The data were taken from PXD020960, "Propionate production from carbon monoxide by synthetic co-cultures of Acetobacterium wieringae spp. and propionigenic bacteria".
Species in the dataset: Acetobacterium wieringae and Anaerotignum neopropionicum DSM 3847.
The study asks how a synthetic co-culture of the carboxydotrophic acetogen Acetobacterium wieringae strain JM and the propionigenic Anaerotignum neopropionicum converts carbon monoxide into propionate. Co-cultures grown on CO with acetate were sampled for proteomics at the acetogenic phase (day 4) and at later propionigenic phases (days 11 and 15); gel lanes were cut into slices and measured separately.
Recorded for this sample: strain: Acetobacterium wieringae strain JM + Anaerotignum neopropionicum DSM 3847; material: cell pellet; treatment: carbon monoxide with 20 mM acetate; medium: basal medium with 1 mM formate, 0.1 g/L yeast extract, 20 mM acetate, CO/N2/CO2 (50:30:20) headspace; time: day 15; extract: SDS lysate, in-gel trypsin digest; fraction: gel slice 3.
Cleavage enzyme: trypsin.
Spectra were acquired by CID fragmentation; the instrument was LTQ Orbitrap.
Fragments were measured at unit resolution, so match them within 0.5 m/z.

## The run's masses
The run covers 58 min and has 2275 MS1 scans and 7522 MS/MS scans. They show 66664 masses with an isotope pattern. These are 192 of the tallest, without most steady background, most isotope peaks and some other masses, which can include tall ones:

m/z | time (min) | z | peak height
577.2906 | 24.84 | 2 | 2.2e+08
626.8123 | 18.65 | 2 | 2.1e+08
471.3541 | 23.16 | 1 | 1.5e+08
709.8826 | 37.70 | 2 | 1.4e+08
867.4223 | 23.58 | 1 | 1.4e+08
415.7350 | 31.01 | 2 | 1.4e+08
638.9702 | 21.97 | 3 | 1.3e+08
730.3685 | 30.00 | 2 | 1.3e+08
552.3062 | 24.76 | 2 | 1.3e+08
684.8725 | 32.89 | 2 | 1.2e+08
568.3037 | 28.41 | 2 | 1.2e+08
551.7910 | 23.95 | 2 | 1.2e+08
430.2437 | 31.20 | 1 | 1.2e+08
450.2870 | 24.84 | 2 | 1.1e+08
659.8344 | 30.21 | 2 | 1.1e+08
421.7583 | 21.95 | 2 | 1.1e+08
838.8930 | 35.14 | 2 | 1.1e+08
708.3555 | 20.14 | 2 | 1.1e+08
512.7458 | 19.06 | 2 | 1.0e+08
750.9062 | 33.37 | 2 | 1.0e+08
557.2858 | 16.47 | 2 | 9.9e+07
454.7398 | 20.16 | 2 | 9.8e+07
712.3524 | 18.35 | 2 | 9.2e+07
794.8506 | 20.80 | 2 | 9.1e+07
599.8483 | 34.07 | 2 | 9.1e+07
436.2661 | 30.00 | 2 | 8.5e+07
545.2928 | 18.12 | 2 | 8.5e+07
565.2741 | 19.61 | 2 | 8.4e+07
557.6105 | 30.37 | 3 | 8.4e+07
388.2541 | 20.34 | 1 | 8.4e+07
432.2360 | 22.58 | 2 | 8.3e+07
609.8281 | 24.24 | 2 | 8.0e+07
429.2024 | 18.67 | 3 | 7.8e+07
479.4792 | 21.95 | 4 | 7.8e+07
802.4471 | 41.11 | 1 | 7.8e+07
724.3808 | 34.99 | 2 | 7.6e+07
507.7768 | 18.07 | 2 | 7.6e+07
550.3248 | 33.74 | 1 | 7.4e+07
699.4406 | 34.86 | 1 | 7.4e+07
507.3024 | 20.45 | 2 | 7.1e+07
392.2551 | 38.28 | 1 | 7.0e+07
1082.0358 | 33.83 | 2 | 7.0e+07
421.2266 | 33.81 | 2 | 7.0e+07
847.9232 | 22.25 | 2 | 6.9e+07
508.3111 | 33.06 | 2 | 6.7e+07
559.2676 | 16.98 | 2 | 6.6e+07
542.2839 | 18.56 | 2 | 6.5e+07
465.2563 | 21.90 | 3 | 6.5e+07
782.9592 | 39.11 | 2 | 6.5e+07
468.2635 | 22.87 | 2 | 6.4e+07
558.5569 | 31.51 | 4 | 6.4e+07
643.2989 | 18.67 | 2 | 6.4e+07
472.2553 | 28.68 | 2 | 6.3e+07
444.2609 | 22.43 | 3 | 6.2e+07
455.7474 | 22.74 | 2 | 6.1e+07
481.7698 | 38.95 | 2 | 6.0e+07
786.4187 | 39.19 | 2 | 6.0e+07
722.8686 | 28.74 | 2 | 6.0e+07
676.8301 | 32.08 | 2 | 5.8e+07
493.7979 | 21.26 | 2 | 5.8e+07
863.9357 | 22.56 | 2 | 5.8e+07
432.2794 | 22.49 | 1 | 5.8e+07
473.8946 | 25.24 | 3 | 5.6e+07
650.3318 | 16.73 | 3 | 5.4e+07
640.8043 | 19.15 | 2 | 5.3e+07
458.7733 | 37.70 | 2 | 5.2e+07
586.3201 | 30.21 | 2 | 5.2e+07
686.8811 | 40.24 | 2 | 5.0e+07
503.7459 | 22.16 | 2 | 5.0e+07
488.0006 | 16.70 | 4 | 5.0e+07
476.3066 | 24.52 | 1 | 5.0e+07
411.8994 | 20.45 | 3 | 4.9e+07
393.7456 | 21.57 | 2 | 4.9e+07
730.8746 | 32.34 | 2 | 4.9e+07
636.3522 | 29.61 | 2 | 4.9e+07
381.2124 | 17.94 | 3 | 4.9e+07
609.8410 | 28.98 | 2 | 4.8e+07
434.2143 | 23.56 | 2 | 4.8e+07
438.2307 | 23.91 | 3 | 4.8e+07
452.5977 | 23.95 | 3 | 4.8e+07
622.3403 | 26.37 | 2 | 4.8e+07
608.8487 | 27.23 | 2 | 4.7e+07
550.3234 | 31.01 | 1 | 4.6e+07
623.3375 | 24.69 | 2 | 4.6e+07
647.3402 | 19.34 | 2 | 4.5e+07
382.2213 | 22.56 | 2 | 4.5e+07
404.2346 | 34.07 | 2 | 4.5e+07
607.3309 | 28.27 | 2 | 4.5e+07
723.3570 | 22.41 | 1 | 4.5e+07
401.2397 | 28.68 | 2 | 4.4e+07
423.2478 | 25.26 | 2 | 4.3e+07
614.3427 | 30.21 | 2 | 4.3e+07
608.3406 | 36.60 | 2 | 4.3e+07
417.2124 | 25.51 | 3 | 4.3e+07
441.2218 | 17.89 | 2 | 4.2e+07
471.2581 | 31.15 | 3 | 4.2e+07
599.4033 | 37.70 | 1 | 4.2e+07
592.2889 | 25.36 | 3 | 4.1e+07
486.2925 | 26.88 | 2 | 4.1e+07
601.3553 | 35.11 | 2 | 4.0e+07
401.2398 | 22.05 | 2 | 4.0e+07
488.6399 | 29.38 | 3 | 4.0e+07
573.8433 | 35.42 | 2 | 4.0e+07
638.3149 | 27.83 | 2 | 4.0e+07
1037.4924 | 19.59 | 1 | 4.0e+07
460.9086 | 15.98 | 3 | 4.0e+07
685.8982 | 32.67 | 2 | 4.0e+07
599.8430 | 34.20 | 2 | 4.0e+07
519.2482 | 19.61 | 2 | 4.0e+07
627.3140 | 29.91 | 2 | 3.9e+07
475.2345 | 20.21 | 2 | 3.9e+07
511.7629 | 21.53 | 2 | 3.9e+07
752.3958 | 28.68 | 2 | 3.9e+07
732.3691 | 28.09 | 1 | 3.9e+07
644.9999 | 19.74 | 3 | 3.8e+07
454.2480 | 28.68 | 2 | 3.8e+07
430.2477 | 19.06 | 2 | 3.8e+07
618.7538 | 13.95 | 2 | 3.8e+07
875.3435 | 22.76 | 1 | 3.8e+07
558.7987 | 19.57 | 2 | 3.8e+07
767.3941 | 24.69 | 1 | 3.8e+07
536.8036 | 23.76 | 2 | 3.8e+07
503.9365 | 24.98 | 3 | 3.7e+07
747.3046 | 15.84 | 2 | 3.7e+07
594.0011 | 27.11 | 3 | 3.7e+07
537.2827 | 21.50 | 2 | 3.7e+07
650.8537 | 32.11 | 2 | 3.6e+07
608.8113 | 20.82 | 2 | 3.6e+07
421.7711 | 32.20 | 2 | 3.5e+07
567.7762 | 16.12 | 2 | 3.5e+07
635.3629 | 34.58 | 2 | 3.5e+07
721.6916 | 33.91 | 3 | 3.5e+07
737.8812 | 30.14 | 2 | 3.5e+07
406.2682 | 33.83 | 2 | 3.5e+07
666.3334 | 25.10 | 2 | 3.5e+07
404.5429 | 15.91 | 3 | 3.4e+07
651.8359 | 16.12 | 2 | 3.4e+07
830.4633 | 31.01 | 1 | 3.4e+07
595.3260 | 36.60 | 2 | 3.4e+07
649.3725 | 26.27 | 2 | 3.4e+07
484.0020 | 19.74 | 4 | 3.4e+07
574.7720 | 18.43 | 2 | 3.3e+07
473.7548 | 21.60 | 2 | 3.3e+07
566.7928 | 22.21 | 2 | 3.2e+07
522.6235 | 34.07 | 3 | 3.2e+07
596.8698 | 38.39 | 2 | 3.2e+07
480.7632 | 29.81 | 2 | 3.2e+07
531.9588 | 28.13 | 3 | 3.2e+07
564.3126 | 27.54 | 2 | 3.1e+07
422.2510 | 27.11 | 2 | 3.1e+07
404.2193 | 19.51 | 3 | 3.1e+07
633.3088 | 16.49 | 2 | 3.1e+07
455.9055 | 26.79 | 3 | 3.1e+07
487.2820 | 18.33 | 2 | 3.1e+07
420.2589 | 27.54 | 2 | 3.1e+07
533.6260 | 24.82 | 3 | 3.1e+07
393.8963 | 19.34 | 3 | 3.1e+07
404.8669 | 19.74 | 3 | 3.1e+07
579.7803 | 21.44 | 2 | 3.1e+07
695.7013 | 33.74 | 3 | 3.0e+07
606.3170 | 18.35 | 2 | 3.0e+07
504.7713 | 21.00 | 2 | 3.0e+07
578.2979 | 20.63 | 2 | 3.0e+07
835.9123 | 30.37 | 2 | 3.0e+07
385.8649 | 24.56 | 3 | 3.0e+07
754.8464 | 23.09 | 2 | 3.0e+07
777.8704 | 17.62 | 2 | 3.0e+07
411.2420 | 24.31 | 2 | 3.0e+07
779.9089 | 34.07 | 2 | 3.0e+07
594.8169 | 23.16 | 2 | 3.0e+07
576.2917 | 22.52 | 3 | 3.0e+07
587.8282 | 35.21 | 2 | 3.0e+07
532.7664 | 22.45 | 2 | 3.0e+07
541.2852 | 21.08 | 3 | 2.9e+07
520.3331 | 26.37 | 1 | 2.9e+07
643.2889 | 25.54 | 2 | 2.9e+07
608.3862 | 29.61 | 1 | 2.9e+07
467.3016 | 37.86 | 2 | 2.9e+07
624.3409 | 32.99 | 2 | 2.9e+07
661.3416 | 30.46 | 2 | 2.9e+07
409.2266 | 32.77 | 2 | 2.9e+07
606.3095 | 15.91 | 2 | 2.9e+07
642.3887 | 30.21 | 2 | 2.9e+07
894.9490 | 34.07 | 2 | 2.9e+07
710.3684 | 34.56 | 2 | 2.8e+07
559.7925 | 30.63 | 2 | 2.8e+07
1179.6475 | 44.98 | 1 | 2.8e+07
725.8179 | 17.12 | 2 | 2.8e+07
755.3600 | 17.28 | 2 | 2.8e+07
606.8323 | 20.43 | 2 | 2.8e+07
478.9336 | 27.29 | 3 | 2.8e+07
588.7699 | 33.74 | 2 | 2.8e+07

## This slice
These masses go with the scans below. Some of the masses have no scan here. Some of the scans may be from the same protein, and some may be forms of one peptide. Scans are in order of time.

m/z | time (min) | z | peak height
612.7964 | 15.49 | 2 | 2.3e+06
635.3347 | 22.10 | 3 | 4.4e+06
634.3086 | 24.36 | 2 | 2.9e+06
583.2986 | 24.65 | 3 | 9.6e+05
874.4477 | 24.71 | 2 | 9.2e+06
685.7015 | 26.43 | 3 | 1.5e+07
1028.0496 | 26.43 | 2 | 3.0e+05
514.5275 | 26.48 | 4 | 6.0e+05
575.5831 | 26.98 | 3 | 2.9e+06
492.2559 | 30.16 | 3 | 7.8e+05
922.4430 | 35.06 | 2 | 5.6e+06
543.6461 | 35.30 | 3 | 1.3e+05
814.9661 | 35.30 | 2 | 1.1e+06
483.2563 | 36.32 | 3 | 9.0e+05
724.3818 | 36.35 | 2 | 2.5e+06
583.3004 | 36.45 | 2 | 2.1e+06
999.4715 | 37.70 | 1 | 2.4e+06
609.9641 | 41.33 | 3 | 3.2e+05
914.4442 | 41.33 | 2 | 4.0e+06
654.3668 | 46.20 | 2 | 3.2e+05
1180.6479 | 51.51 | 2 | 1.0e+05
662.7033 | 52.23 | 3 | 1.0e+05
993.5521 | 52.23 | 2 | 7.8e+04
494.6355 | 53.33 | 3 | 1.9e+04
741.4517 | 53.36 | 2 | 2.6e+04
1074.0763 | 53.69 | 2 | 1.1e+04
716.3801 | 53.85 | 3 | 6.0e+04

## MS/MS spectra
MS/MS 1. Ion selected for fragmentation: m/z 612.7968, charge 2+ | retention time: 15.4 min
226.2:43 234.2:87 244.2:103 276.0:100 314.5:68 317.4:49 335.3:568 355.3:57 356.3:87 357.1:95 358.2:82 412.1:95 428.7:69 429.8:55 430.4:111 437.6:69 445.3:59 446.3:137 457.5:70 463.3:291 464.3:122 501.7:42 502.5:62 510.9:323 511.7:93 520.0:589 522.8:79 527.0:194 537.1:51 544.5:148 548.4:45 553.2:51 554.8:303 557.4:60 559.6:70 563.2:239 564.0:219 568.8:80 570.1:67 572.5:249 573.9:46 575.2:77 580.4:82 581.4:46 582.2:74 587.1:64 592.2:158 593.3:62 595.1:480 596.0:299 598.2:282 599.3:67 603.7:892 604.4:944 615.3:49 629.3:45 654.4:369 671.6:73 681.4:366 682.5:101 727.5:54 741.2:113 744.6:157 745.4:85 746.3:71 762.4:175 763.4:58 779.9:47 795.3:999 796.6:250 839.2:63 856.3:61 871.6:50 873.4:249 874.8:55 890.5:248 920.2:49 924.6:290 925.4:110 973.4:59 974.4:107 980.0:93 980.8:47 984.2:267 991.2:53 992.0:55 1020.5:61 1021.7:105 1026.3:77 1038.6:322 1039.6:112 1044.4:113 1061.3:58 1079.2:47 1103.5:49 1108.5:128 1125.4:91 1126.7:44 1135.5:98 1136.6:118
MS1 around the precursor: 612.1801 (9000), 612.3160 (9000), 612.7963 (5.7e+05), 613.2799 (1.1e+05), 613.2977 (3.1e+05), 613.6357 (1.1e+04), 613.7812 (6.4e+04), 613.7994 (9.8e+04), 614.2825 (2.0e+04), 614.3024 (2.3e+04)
Annotated peaks: y2 234.2; y3 335.3; y4 463.3; y6 681.4; y7 795.3; y8 924.6; y9 1038.6; y9++ 520.0; y10 1125.4; b6 615.3; b7 762.4; b8 890.5; y4-H2O 445.3; y4-NH3 446.3; y9-H2O 1020.5; y9-H2O++ 510.9; y10-NH3 1108.5; b6-NH3 598.2; b8-NH3 873.4; precursor-H2O++ 603.7; y4 isotope 464.3; b6-NH3 isotope 599.3; y6 isotope 682.5; b7 isotope 763.4; y8 isotope 925.4; y9 isotope 1039.6
First choice: VSNENAFQTSK [very high, 99%]
Protein: cysteine synthase (cysK_3, A0A1F2PEK8, Acetobacterium wieringae)

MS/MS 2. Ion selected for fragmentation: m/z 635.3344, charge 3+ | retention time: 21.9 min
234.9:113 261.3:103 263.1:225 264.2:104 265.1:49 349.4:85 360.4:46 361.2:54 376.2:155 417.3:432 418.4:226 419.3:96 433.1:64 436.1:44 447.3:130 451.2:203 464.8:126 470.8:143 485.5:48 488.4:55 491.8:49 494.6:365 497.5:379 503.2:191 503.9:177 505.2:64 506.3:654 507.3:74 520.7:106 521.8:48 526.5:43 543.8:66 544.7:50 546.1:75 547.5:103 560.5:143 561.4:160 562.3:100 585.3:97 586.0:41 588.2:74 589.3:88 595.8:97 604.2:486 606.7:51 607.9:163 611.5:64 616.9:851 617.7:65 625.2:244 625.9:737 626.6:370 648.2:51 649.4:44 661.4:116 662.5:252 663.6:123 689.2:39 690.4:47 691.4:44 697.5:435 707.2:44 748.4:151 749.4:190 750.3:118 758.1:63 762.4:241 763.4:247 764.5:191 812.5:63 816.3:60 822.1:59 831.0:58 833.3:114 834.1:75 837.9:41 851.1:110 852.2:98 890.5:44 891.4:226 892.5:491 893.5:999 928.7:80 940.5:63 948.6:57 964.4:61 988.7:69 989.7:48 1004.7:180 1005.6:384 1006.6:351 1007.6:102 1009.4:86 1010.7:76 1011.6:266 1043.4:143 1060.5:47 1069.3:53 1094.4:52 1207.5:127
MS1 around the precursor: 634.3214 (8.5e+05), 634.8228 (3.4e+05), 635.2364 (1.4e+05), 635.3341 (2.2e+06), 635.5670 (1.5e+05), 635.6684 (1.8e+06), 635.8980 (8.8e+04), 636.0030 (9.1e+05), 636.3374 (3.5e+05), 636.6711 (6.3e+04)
Annotated peaks: y8 893.5; y8++ 447.3; y10++ 547.5; b8 940.5; b8++ 470.8; b9 1011.6; b9++ 506.3; b15++ 831.0; b6++ or y6++ 349.4; b9-H2O++ or b4 497.5; y11++ or b11++ 604.2; y6 or b6 697.5
First choice: REPNLSNEAPVPVEQPK [very high, 98%]
Protein: Preprotein translocase subunit YajC (CLNEO_12630, A0A136WFF7, Anaerotignum neopropionicum)

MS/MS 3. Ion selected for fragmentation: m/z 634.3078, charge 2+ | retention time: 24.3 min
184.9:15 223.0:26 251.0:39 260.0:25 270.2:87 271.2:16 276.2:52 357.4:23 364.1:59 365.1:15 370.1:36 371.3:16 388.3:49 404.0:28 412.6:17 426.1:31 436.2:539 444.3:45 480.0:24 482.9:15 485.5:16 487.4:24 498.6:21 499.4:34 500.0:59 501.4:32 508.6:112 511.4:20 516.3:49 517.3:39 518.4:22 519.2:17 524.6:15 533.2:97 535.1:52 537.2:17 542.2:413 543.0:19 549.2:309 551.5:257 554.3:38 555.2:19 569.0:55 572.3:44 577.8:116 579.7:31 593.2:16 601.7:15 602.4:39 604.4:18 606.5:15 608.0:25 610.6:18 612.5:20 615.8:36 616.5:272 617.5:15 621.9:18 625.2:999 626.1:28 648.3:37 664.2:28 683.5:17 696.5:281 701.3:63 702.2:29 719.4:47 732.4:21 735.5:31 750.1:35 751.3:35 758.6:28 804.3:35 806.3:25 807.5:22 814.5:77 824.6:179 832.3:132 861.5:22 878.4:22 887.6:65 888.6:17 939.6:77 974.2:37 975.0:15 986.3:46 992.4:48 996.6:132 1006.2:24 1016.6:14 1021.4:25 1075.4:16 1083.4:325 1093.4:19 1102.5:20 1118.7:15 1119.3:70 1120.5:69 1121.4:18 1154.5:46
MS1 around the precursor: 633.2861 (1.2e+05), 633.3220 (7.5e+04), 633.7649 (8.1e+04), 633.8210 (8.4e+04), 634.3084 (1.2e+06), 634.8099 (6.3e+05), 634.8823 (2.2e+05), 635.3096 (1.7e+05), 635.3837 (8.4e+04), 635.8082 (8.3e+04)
Annotated peaks: y2 276.2; y3 436.2; y4 549.2; y5 696.5; y6 824.6; y7 939.6; y8 996.6; y9 1083.4; y9++ 542.2; y10 1154.5; y10++ 577.8; b5 444.3; b6 572.3; b7 719.4; b8 832.3; b9 992.4; y9-H2O++ 533.2; b6-H2O 554.3; b7-H2O 701.3; b8-H2O 814.5; precursor-H2O++ 625.2
First choice: IASGDQFIC(cam)TR [very high, 99%]
Protein: adenosylhomocysteine nucleosidase (mtnN, A0A136WBE5, Anaerotignum neopropionicum)

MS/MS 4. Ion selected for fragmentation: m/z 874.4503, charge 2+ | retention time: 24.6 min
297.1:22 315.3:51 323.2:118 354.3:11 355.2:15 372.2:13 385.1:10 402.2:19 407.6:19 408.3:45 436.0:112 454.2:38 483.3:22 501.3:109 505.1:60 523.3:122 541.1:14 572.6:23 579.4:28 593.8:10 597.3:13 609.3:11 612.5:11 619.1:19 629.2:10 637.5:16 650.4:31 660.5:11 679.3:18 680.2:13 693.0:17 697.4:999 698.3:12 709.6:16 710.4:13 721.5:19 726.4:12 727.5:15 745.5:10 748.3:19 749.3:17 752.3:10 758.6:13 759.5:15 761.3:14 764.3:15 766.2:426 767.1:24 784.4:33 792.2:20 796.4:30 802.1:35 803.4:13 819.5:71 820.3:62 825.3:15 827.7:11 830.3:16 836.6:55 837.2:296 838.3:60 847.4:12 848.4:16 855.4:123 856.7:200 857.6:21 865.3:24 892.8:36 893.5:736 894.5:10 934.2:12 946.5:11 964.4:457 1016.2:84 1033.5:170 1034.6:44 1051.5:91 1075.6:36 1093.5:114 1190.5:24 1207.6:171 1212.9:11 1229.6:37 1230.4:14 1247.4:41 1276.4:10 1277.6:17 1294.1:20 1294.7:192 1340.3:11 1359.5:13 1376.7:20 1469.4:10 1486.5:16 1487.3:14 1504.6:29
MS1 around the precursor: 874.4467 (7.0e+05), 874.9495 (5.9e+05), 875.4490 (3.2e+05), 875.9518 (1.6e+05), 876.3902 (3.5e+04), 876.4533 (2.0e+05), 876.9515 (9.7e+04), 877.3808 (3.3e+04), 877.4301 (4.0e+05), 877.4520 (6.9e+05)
Relative to scan 2, the neutral mass is about 156.10 Da lighter. Recurring here: scan 2's y8. Moved by the same mass: that scan's b8 to 784.4 (b7 here), b9 to 855.4 (b8 here).
Annotated peaks: y4 501.3; y6 697.4; y7 796.4; y8 893.5; y9 964.4; y10 1093.5; y11 1207.6; y12 1294.7; b4 454.2; b7 784.4; b8 855.4; b10 1051.5; y4-H2O 483.3; y10-H2O 1075.6; b3-H2O 323.2; b5-H2O 523.3; b7-H2O 766.2; b10-H2O 1033.5; b12-H2O 1229.6; precursor-H2O++ 865.3; y6 isotope 698.3; b7-H2O isotope 767.1; y8 isotope 894.5; b12-H2O isotope 1230.4
First choice: EPNLSNEAPVPVEQPK [very high, 99%]
Protein: Preprotein translocase subunit YajC (CLNEO_12630, A0A136WFF7, Anaerotignum neopropionicum)

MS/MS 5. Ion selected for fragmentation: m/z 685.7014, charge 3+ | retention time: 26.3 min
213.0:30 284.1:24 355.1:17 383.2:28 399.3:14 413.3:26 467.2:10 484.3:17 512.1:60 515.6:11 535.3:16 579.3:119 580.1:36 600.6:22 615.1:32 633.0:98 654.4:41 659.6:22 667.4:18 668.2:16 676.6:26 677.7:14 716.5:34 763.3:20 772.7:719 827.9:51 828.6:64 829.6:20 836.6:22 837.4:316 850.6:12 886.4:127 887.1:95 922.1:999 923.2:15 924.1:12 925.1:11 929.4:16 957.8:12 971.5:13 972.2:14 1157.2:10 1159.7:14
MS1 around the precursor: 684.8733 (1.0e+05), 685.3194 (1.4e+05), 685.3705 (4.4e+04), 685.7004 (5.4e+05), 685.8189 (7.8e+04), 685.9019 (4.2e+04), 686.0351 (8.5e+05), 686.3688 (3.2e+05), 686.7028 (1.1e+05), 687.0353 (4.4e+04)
Annotated peaks: y14++ 659.6; y16++ 772.7; y17++ 837.4; y19++ 922.1; b2 213.0; b4 383.2; b5 512.1; y17-H2O++ 827.9; y18++ or b19++ 886.4
First choice: IVAVEPEASPVLSGGNPGPHK [very high, 99%]
Protein: cysteine synthase (cysK_3, A0A1F2PEK8, Acetobacterium wieringae)

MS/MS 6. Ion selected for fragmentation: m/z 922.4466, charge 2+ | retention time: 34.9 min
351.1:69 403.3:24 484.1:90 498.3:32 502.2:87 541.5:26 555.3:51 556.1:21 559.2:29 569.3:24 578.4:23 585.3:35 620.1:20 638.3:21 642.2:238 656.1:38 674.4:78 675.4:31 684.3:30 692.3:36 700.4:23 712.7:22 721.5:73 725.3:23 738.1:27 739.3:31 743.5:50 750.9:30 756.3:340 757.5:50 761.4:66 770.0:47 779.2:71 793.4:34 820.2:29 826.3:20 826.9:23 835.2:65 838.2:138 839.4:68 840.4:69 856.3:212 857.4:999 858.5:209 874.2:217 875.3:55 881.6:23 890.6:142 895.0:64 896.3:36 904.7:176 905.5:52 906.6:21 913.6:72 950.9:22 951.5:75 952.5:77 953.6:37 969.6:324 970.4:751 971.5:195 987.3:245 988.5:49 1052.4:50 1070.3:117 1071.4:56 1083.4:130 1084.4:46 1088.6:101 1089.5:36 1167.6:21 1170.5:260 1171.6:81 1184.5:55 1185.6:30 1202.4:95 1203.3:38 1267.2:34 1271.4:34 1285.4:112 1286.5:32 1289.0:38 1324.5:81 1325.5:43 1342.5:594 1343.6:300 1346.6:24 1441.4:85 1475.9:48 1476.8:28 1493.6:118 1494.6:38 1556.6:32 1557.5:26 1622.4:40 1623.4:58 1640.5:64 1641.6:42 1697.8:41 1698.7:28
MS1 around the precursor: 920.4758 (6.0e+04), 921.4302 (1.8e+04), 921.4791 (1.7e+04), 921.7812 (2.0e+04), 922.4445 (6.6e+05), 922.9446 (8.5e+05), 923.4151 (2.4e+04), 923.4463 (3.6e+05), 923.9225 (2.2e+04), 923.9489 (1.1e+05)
Annotated peaks: y3 351.1; y5 555.3; y6 642.2; y7 756.3; y8 857.4; y9 970.4; y10 1083.4; y11 1170.5; y12 1285.4; y13 1342.5; y14 1441.4; y15 1556.6; b5 502.2; b6 559.2; b9 874.2; b10 987.3; b11 1088.6; b12 1202.4; b14 1346.6; b15 1493.6; b17 1697.8; y7-NH3 739.3; y13-H2O 1324.5; b5-H2O 484.1; b9-H2O 856.3; b11-H2O 1070.3; b12-H2O 1184.5; b13-H2O 1271.4; y5 isotope 556.1; y7 isotope 757.5; y8 isotope 858.5; b9 isotope 875.3; y9 isotope 971.5; b11-H2O isotope 1071.4; y10 isotope 1084.4; b11 isotope 1089.5; y11 isotope 1171.6; b12-H2O isotope 1185.6; b12 isotope 1203.3; y12 isotope 1286.5; y13 isotope 1343.6; b15 isotope 1494.6; y15 isotope 1557.5; b17 isotope 1698.7
First choice: SSIDVGDSIITNSGM(ox)FGK [very high, 99%]
Protein: Preprotein translocase subunit YajC (CLNEO_12630, A0A136WFF7, Anaerotignum neopropionicum)

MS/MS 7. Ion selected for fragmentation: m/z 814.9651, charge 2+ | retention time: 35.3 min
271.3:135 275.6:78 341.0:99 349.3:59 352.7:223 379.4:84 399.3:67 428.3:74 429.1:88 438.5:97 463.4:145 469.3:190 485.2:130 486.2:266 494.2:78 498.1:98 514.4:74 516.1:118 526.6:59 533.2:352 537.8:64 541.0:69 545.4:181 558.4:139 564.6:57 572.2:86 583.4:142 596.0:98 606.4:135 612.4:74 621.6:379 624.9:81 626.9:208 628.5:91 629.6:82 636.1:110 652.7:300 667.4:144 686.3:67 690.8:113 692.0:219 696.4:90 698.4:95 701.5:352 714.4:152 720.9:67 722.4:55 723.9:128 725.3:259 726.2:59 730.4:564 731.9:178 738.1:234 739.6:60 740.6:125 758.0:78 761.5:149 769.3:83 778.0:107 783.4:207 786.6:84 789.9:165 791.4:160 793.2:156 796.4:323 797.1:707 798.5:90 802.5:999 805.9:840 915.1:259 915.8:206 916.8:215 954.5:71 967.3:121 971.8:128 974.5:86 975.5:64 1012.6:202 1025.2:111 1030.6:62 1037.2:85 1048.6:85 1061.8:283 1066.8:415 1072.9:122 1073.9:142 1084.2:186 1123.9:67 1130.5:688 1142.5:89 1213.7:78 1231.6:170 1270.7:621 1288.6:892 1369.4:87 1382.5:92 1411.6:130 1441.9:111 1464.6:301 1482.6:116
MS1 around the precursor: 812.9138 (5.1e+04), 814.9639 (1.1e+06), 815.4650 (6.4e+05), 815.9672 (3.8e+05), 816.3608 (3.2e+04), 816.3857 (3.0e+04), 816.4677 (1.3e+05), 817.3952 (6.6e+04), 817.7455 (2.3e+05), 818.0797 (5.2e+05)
Annotated peaks: y5 545.4; y7 701.5; y8 802.5; y12 1130.5; y13 1231.6; y14 1288.6; b9 714.4; b15 1270.7; y13-H2O 1213.7; y16-H2O++ 720.9; b9-H2O 696.4; a9 686.3; precursor-H2O++ 805.9
First choice: VAGIGTGGTITGVGEVLK [very high, 99%]
Protein: cysteine synthase (cysK_3, A0A1F2PEK8, Acetobacterium wieringae)

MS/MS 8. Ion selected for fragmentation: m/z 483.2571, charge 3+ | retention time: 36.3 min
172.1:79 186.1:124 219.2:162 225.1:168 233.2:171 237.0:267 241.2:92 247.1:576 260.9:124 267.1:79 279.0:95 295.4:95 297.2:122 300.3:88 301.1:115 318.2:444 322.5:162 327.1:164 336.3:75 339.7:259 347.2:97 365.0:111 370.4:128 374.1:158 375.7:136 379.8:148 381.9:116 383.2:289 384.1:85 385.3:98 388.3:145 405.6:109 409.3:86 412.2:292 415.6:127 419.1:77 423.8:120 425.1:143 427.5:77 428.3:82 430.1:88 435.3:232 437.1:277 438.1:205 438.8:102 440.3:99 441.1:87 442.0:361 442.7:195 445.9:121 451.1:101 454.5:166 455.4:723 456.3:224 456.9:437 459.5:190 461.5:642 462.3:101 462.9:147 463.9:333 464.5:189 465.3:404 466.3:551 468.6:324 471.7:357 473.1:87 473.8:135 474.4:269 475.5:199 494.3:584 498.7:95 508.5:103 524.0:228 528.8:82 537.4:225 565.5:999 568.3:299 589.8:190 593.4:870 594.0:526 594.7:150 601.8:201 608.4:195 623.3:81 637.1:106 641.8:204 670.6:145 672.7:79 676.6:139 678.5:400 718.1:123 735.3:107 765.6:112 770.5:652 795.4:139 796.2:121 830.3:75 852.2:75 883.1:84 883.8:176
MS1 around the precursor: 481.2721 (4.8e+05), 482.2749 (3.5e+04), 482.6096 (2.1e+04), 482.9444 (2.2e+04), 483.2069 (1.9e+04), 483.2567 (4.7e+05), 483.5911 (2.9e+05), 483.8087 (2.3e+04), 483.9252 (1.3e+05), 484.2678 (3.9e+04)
Annotated peaks: y4 494.3; y5 565.5; y6 678.5; b4 412.2; b8 770.5
First choice: LAQVSAAEIADGFR [very high, 99%]
Protein: adenosylhomocysteine nucleosidase (mtnN, A0A136WBE5, Anaerotignum neopropionicum)

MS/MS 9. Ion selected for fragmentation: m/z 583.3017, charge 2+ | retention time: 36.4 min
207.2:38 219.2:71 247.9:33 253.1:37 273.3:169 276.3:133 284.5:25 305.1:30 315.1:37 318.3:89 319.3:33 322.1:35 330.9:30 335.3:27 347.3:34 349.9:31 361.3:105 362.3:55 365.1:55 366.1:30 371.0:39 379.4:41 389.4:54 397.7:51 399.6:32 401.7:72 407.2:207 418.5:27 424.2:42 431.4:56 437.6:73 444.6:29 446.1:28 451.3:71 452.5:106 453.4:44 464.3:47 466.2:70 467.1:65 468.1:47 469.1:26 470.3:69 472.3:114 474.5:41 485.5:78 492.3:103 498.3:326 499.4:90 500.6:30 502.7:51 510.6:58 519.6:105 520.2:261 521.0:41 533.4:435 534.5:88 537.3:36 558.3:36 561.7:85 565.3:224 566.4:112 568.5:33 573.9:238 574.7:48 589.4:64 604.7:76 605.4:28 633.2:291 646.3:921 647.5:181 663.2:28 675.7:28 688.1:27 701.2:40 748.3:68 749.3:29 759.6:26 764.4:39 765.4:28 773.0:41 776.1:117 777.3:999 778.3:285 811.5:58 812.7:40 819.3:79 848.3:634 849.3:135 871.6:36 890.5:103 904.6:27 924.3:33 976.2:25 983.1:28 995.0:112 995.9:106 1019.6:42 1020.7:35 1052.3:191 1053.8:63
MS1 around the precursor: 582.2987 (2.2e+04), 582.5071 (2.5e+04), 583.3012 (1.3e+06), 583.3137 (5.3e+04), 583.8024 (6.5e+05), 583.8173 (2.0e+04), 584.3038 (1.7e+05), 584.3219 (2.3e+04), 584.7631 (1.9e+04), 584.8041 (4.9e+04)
Annotated peaks: y2 276.3; y3 347.3; y5 533.4; y6 646.3; y7 777.3; y8 848.3; y9++ 498.3; y10 1052.3; b3 318.3; b5 520.2; b6 633.2; b7 748.3; b8 819.3; b9 890.5; a4 361.3; y5 isotope 534.5; b7 isotope 749.3; y7 isotope 778.3; y8 isotope 849.3
First choice: IGFAMIDAAEK [very high, 99%]
Protein: cysteine synthase (cysK_3, A0A1F2PEK8, Acetobacterium wieringae)

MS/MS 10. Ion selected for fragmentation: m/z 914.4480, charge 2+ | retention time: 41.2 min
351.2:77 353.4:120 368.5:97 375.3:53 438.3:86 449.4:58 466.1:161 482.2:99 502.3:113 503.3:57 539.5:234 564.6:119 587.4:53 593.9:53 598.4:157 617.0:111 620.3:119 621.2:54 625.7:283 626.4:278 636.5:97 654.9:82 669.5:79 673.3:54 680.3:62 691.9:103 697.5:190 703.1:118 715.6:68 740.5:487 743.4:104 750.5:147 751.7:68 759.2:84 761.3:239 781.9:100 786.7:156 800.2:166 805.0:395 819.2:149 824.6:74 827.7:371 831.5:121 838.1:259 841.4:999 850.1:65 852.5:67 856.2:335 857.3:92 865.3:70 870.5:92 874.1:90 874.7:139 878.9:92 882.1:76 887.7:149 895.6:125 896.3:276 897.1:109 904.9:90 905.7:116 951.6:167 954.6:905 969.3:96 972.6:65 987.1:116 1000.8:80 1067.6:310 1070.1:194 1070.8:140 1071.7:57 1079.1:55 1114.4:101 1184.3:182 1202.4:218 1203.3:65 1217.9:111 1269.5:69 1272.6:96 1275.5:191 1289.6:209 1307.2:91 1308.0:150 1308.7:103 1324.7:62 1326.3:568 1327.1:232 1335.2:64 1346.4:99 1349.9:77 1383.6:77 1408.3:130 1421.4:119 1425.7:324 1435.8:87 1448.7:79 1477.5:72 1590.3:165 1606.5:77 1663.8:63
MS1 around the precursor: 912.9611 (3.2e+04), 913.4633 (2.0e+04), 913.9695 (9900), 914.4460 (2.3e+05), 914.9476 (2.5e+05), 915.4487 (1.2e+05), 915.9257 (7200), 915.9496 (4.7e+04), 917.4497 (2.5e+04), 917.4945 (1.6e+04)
Relative to scan 6, this peptide measures about 16.00 Da lighter. Recurring here: that scan's b5 and y3. Moved by the same mass: that scan's y5 to 539.5, y6 to 626.4, y7 to 740.5, y8 to 841.4, y9 to 954.6.
Annotated peaks: y3 351.2; y4 482.2; y5 539.5; y6 626.4; y7 740.5; y8 841.4; y9 954.6; y10 1067.6; y12 1269.5; y13 1326.3; y14 1425.7; y16++ 827.7; b5 502.3; b8 761.3; b13 1289.6; y13-H2O 1308.7; b8-H2O 743.4; b13-NH3 1272.6; b17-H2O 1663.8; a4 375.3; precursor-H2O++ 905.7
First choice: SSIDVGDSIITNSGMFGK [very high, 99%]
Protein: Preprotein translocase subunit YajC (CLNEO_12630, A0A136WFF7, Anaerotignum neopropionicum)

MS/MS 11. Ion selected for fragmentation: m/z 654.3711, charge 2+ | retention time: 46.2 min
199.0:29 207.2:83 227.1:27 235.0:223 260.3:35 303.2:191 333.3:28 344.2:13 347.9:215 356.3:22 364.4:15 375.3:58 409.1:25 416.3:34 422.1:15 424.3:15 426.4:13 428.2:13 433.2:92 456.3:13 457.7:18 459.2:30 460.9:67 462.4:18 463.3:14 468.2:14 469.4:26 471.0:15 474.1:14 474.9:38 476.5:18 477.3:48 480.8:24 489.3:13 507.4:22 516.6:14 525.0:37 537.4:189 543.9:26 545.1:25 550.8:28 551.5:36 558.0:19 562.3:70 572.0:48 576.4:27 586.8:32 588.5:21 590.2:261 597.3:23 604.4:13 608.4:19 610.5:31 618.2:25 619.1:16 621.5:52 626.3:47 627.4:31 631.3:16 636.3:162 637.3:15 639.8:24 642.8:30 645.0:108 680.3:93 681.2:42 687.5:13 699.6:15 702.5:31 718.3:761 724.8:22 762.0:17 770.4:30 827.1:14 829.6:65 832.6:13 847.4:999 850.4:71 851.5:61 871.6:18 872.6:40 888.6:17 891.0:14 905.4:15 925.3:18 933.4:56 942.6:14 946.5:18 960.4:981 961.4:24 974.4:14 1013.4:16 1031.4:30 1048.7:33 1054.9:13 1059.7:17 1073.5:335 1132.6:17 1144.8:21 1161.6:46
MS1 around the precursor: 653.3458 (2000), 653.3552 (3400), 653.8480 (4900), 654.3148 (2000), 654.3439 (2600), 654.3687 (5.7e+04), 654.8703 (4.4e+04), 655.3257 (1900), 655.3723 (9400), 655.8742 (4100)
Annotated peaks: y6 718.3; y7 847.4; y8 960.4; y8++ 480.8; y9 1073.5; y9++ 537.4; b2 235.0; b3 347.9; b5 590.2; b8 933.4; b10 1161.6; a4 433.2; a5 562.3; precursor-H2O++ 645.0; y8 isotope 961.4
First choice: YAIIEPFVDLK [very high, 99%]
Protein: Cell shape-determining protein MreC (mreC, A0A136WI68, Anaerotignum neopropionicum)

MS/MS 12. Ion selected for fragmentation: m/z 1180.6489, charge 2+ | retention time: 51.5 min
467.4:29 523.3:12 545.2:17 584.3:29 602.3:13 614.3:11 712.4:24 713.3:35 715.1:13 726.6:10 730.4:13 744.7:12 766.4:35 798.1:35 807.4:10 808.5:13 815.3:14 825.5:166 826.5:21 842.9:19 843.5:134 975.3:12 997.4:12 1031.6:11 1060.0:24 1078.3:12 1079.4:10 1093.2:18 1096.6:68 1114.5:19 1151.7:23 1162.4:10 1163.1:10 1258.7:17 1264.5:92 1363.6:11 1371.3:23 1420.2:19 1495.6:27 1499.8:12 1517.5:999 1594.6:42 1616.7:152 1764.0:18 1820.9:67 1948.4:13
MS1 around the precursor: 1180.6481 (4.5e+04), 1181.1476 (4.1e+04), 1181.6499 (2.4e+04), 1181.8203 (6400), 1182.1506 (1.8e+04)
Annotated peaks: y6 766.4; y10 1151.7; y11 1264.5; y14 1517.5; y15 1616.7; y17 1820.9; y21++ 1060.0; b9 843.5; b11 997.4; b12 1096.6; b16 1495.6; b17 1594.6; b9-H2O 825.5
First choice: IQGIGAGFVPGVLNTAVYDEVIK [very high, 99%]
Protein: cysteine synthase (cysK_3, A0A1F2PEK8, Acetobacterium wieringae)

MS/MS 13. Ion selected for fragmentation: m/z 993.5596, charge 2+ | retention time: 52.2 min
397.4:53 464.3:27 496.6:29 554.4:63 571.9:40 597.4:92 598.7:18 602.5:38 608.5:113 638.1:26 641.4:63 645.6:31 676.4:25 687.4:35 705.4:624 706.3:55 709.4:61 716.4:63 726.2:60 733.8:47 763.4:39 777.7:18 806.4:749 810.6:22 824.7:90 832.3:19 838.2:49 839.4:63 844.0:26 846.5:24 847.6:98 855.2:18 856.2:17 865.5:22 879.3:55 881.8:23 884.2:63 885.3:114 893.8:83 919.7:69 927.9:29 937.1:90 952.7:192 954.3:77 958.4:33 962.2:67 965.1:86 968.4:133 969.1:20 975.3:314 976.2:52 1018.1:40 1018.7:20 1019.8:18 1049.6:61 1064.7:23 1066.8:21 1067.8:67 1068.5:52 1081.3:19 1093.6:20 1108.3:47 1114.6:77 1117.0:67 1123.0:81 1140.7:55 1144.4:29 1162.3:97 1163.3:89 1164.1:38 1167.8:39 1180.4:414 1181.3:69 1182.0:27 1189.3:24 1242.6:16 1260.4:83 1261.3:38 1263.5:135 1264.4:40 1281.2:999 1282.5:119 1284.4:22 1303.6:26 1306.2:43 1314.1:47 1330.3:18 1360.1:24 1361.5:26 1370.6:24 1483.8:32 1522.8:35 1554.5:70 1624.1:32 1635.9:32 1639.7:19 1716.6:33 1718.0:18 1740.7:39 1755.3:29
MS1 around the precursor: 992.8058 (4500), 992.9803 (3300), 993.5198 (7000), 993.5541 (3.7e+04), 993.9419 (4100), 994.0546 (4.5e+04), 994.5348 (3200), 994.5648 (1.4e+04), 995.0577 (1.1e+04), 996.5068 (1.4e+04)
Annotated peaks: y4 464.3; y6 608.5; y7 705.4; y8 806.4; y12 1260.4; b8 726.2; b10 968.4; b12 1180.4; b16 1522.8; b17 1635.9; y11-NH3 1114.6; y12-H2O 1242.6; y14-H2O 1370.6; y15-H2O 1483.8; b8-NH3 709.4; b11-H2O 1049.6; b13-H2O 1263.5; y7 isotope 706.3; b12 isotope 1181.3; y12 isotope 1261.3; b13-H2O isotope 1264.4
First choice: NLVSALGAELVLTPGSLGM(ox)K [high, 90%]
Protein: cysteine synthase (cysK_3, A0A1F2PEK8, Acetobacterium wieringae)

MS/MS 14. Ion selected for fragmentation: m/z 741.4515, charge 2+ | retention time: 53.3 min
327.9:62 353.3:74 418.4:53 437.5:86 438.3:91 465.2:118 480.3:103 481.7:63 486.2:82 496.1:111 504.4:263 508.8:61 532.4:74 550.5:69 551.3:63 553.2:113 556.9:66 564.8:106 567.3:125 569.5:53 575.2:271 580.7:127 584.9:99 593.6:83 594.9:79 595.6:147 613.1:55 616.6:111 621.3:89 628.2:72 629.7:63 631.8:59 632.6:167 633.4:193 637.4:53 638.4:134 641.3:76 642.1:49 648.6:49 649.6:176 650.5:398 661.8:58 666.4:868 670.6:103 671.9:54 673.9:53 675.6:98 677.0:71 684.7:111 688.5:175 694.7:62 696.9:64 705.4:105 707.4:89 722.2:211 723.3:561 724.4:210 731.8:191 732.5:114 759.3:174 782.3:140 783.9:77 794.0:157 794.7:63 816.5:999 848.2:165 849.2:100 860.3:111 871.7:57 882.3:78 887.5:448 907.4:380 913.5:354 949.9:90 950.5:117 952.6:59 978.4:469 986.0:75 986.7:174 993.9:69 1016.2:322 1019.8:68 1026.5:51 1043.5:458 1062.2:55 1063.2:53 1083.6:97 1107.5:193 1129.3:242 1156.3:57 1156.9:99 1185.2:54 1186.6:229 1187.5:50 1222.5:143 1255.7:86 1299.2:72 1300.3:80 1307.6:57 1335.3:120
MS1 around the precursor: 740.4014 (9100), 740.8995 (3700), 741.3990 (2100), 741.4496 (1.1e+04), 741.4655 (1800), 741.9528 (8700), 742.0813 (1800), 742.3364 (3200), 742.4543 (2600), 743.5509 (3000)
Annotated peaks: y4 504.4; y5 575.2; y6 688.5; y7 759.3; y8 816.5; y9 887.5; y10 986.7; y11 1043.5; y13 1255.7; b5 496.1; b6 595.6; b7 666.4; b8 723.3; b10 907.4; b11 978.4; b12 1107.5; b13 1222.5; y4-H2O 486.2; y11-NH3 1026.5; b8-H2O 705.4; a6 567.3; precursor-H2O++ 732.5; b8 isotope 724.4
First choice: ILVLGVAGALAEDLK [very high, 99%]
Protein: adenosylhomocysteine nucleosidase (mtnN, A0A136WBE5, Anaerotignum neopropionicum)

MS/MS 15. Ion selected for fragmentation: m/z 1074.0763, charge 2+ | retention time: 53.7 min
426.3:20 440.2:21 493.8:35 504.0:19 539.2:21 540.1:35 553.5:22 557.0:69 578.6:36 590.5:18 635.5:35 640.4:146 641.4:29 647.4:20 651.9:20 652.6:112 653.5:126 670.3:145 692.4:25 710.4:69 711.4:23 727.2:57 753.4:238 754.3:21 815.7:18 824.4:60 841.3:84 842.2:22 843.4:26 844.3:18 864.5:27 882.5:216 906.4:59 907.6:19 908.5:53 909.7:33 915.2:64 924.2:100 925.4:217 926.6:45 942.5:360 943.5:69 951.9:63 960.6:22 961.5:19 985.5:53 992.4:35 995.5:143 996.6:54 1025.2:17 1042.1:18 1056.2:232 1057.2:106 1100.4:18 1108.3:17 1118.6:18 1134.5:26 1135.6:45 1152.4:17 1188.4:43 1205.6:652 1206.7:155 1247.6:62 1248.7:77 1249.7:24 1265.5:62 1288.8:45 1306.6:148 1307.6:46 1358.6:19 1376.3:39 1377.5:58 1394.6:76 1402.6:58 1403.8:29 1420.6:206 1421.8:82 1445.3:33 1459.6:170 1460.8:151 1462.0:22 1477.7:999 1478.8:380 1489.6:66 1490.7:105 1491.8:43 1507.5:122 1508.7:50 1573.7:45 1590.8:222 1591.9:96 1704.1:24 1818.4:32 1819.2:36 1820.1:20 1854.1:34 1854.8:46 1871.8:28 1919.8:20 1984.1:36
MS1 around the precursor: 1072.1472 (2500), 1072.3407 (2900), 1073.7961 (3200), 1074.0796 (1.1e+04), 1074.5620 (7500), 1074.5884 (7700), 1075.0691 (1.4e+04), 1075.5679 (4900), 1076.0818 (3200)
Annotated peaks: y5 640.4; y6 753.4; y7 882.5; y8 995.5; y10 1205.6; y11 1306.6; y12 1420.6; y13 1477.7; y14 1590.8; y17++ 960.6; b6 670.3; b7 727.2; b8 841.3; b9 942.5; b12 1265.5; b13 1394.6; b17 1871.8; y7-H2O 864.5; y11-H2O 1288.8; y12-H2O 1402.6; y13-H2O 1459.6; y14-NH3 1573.7; b5-H2O 539.2; b5-NH3 540.1; b7-NH3 710.4; b8-NH3 824.4; b9-NH3 925.4; b11-H2O 1134.5; b11-NH3 1135.6; b12-H2O 1247.6; b12-NH3 1248.7; b14-NH3 1490.7; b17-NH3 1854.8; b18-NH3 1984.1; b6-NH3 or y11++ 653.5; y5 isotope 641.4; b7-NH3 isotope 711.4; y6 isotope 754.3; b8 isotope 842.2; b9-NH3 isotope 926.6; b9 isotope 943.5; y8 isotope 996.6; y10 isotope 1206.7; b12-NH3 isotope 1249.7; y11 isotope 1307.6; y13-H2O isotope 1460.8; y13 isotope 1478.8; b14-NH3 isotope 1491.8; y14 isotope 1591.9
First choice: NLTDLIGNTPLLELSNYEK [high, 90%]
Protein: cysteine synthase (cysK_3, A0A1F2PEK8, Acetobacterium wieringae)

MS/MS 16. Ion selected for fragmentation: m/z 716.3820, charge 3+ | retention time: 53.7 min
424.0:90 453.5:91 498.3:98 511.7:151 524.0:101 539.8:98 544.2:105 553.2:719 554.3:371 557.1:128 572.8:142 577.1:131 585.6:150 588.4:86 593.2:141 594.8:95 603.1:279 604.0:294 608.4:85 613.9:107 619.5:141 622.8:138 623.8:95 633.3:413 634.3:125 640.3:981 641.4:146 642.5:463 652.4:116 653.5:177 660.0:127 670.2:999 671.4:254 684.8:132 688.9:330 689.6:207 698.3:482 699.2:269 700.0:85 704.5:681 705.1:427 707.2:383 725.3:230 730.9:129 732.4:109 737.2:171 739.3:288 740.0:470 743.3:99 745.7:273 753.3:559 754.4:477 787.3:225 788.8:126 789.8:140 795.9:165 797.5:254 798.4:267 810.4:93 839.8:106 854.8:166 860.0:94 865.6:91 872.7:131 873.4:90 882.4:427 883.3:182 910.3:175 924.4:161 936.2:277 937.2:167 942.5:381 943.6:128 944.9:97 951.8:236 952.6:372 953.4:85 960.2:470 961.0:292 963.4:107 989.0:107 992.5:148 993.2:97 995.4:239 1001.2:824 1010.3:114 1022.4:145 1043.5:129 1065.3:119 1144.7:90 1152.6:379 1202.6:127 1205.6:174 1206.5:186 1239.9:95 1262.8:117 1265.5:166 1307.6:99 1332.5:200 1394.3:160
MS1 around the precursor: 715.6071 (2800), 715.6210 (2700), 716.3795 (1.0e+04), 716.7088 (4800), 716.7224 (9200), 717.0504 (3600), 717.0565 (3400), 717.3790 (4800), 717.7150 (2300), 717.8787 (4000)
Same neutral mass as scan 15, in a different charge state and at about the same time. The peaks in common include that scan's b9, y5, y6, y7, y8, y10 and y17++.
Annotated peaks: y4 553.2; y5 640.3; y6 753.3; y7 882.4; y8 995.4; y10 1205.6; y13++ 739.3; y14++ 795.9; y17++ 960.2; b9 942.5; b11 1152.6; b11++ 577.1; b12++ 633.3; b13++ 698.3; b18++ 1001.2; b13-H2O++ 688.9; y5 isotope 641.4; y7 isotope 883.3; b9 isotope 943.6
First choice: NLTDLIGNTPLLELSNYEK [very high, 99%]
Protein: cysteine synthase (cysK_3, A0A1F2PEK8, Acetobacterium wieringae)

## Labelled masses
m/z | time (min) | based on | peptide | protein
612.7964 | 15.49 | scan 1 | VSNENAFQTSK | cysteine synthase (A0A1F2PEK8)
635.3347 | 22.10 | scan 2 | REPNLSNEAPVPVEQPK | Preprotein translocase subunit YajC (A0A136WFF7)
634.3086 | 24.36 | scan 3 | IASGDQFIC(cam)TR | mtnN
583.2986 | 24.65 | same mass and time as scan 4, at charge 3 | EPNLSNEAPVPVEQPK | Preprotein translocase subunit YajC (A0A136WFF7)
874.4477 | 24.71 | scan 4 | EPNLSNEAPVPVEQPK | Preprotein translocase subunit YajC (A0A136WFF7)
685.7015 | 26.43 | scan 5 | IVAVEPEASPVLSGGNPGPHK | cysteine synthase (A0A1F2PEK8)
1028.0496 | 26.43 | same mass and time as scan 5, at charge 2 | IVAVEPEASPVLSGGNPGPHK | cysteine synthase (A0A1F2PEK8)
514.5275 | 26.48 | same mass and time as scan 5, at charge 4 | IVAVEPEASPVLSGGNPGPHK | cysteine synthase (A0A1F2PEK8)
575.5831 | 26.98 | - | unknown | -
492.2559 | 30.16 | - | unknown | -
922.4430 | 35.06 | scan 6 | SSIDVGDSIITNSGM(ox)FGK | Preprotein translocase subunit YajC (A0A136WFF7)
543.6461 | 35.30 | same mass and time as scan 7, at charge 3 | VAGIGTGGTITGVGEVLK | cysteine synthase (A0A1F2PEK8)
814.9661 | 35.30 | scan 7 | VAGIGTGGTITGVGEVLK | cysteine synthase (A0A1F2PEK8)
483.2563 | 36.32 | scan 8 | LAQVSAAEIADGFR | mtnN
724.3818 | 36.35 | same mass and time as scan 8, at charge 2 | LAQVSAAEIADGFR | mtnN
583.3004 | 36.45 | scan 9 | IGFAMIDAAEK | cysteine synthase (A0A1F2PEK8)
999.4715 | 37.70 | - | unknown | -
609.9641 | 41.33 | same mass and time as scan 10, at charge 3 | SSIDVGDSIITNSGMFGK | Preprotein translocase subunit YajC (A0A136WFF7)
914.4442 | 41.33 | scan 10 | SSIDVGDSIITNSGMFGK | Preprotein translocase subunit YajC (A0A136WFF7)
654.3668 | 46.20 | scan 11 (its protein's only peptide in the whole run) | YAIIEPFVDLK | mreC (rests on one peptide)
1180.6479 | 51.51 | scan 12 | IQGIGAGFVPGVLNTAVYDEVIK | cysteine synthase (A0A1F2PEK8)
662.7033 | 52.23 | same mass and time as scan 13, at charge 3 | NLVSALGAELVLTPGSLGM(ox)K | cysteine synthase (A0A1F2PEK8)
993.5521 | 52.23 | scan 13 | NLVSALGAELVLTPGSLGM(ox)K | cysteine synthase (A0A1F2PEK8)
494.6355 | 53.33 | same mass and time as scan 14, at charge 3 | ILVLGVAGALAEDLK | mtnN
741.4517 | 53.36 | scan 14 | ILVLGVAGALAEDLK | mtnN
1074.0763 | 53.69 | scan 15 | NLTDLIGNTPLLELSNYEK | cysteine synthase (A0A1F2PEK8)
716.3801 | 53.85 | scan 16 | NLTDLIGNTPLLELSNYEK | cysteine synthase (A0A1F2PEK8)

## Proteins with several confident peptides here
- Scans 1, 5, 7, 9, 12, 13, 15 and 16: 7 peptides of cysteine synthase (cysK_3, A0A1F2PEK8, Acetobacterium wieringae). These scans cover residues 7-25, 50-60, 107-126, 177-194 and 202-256 of its 309 residues.
- Scans 2, 4, 6 and 10: 3 peptides of Preprotein translocase subunit YajC (CLNEO_12630, A0A136WFF7, Anaerotignum neopropionicum). These scans cover residues 75-92 and 124-140 of its 151 residues.
- Scans 3, 8 and 14: 3 peptides of adenosylhomocysteine nucleosidase (mtnN, A0A136WBE5, Anaerotignum neopropionicum). These scans cover residues 72-86, 130-143 and 149-159 of its 232 residues.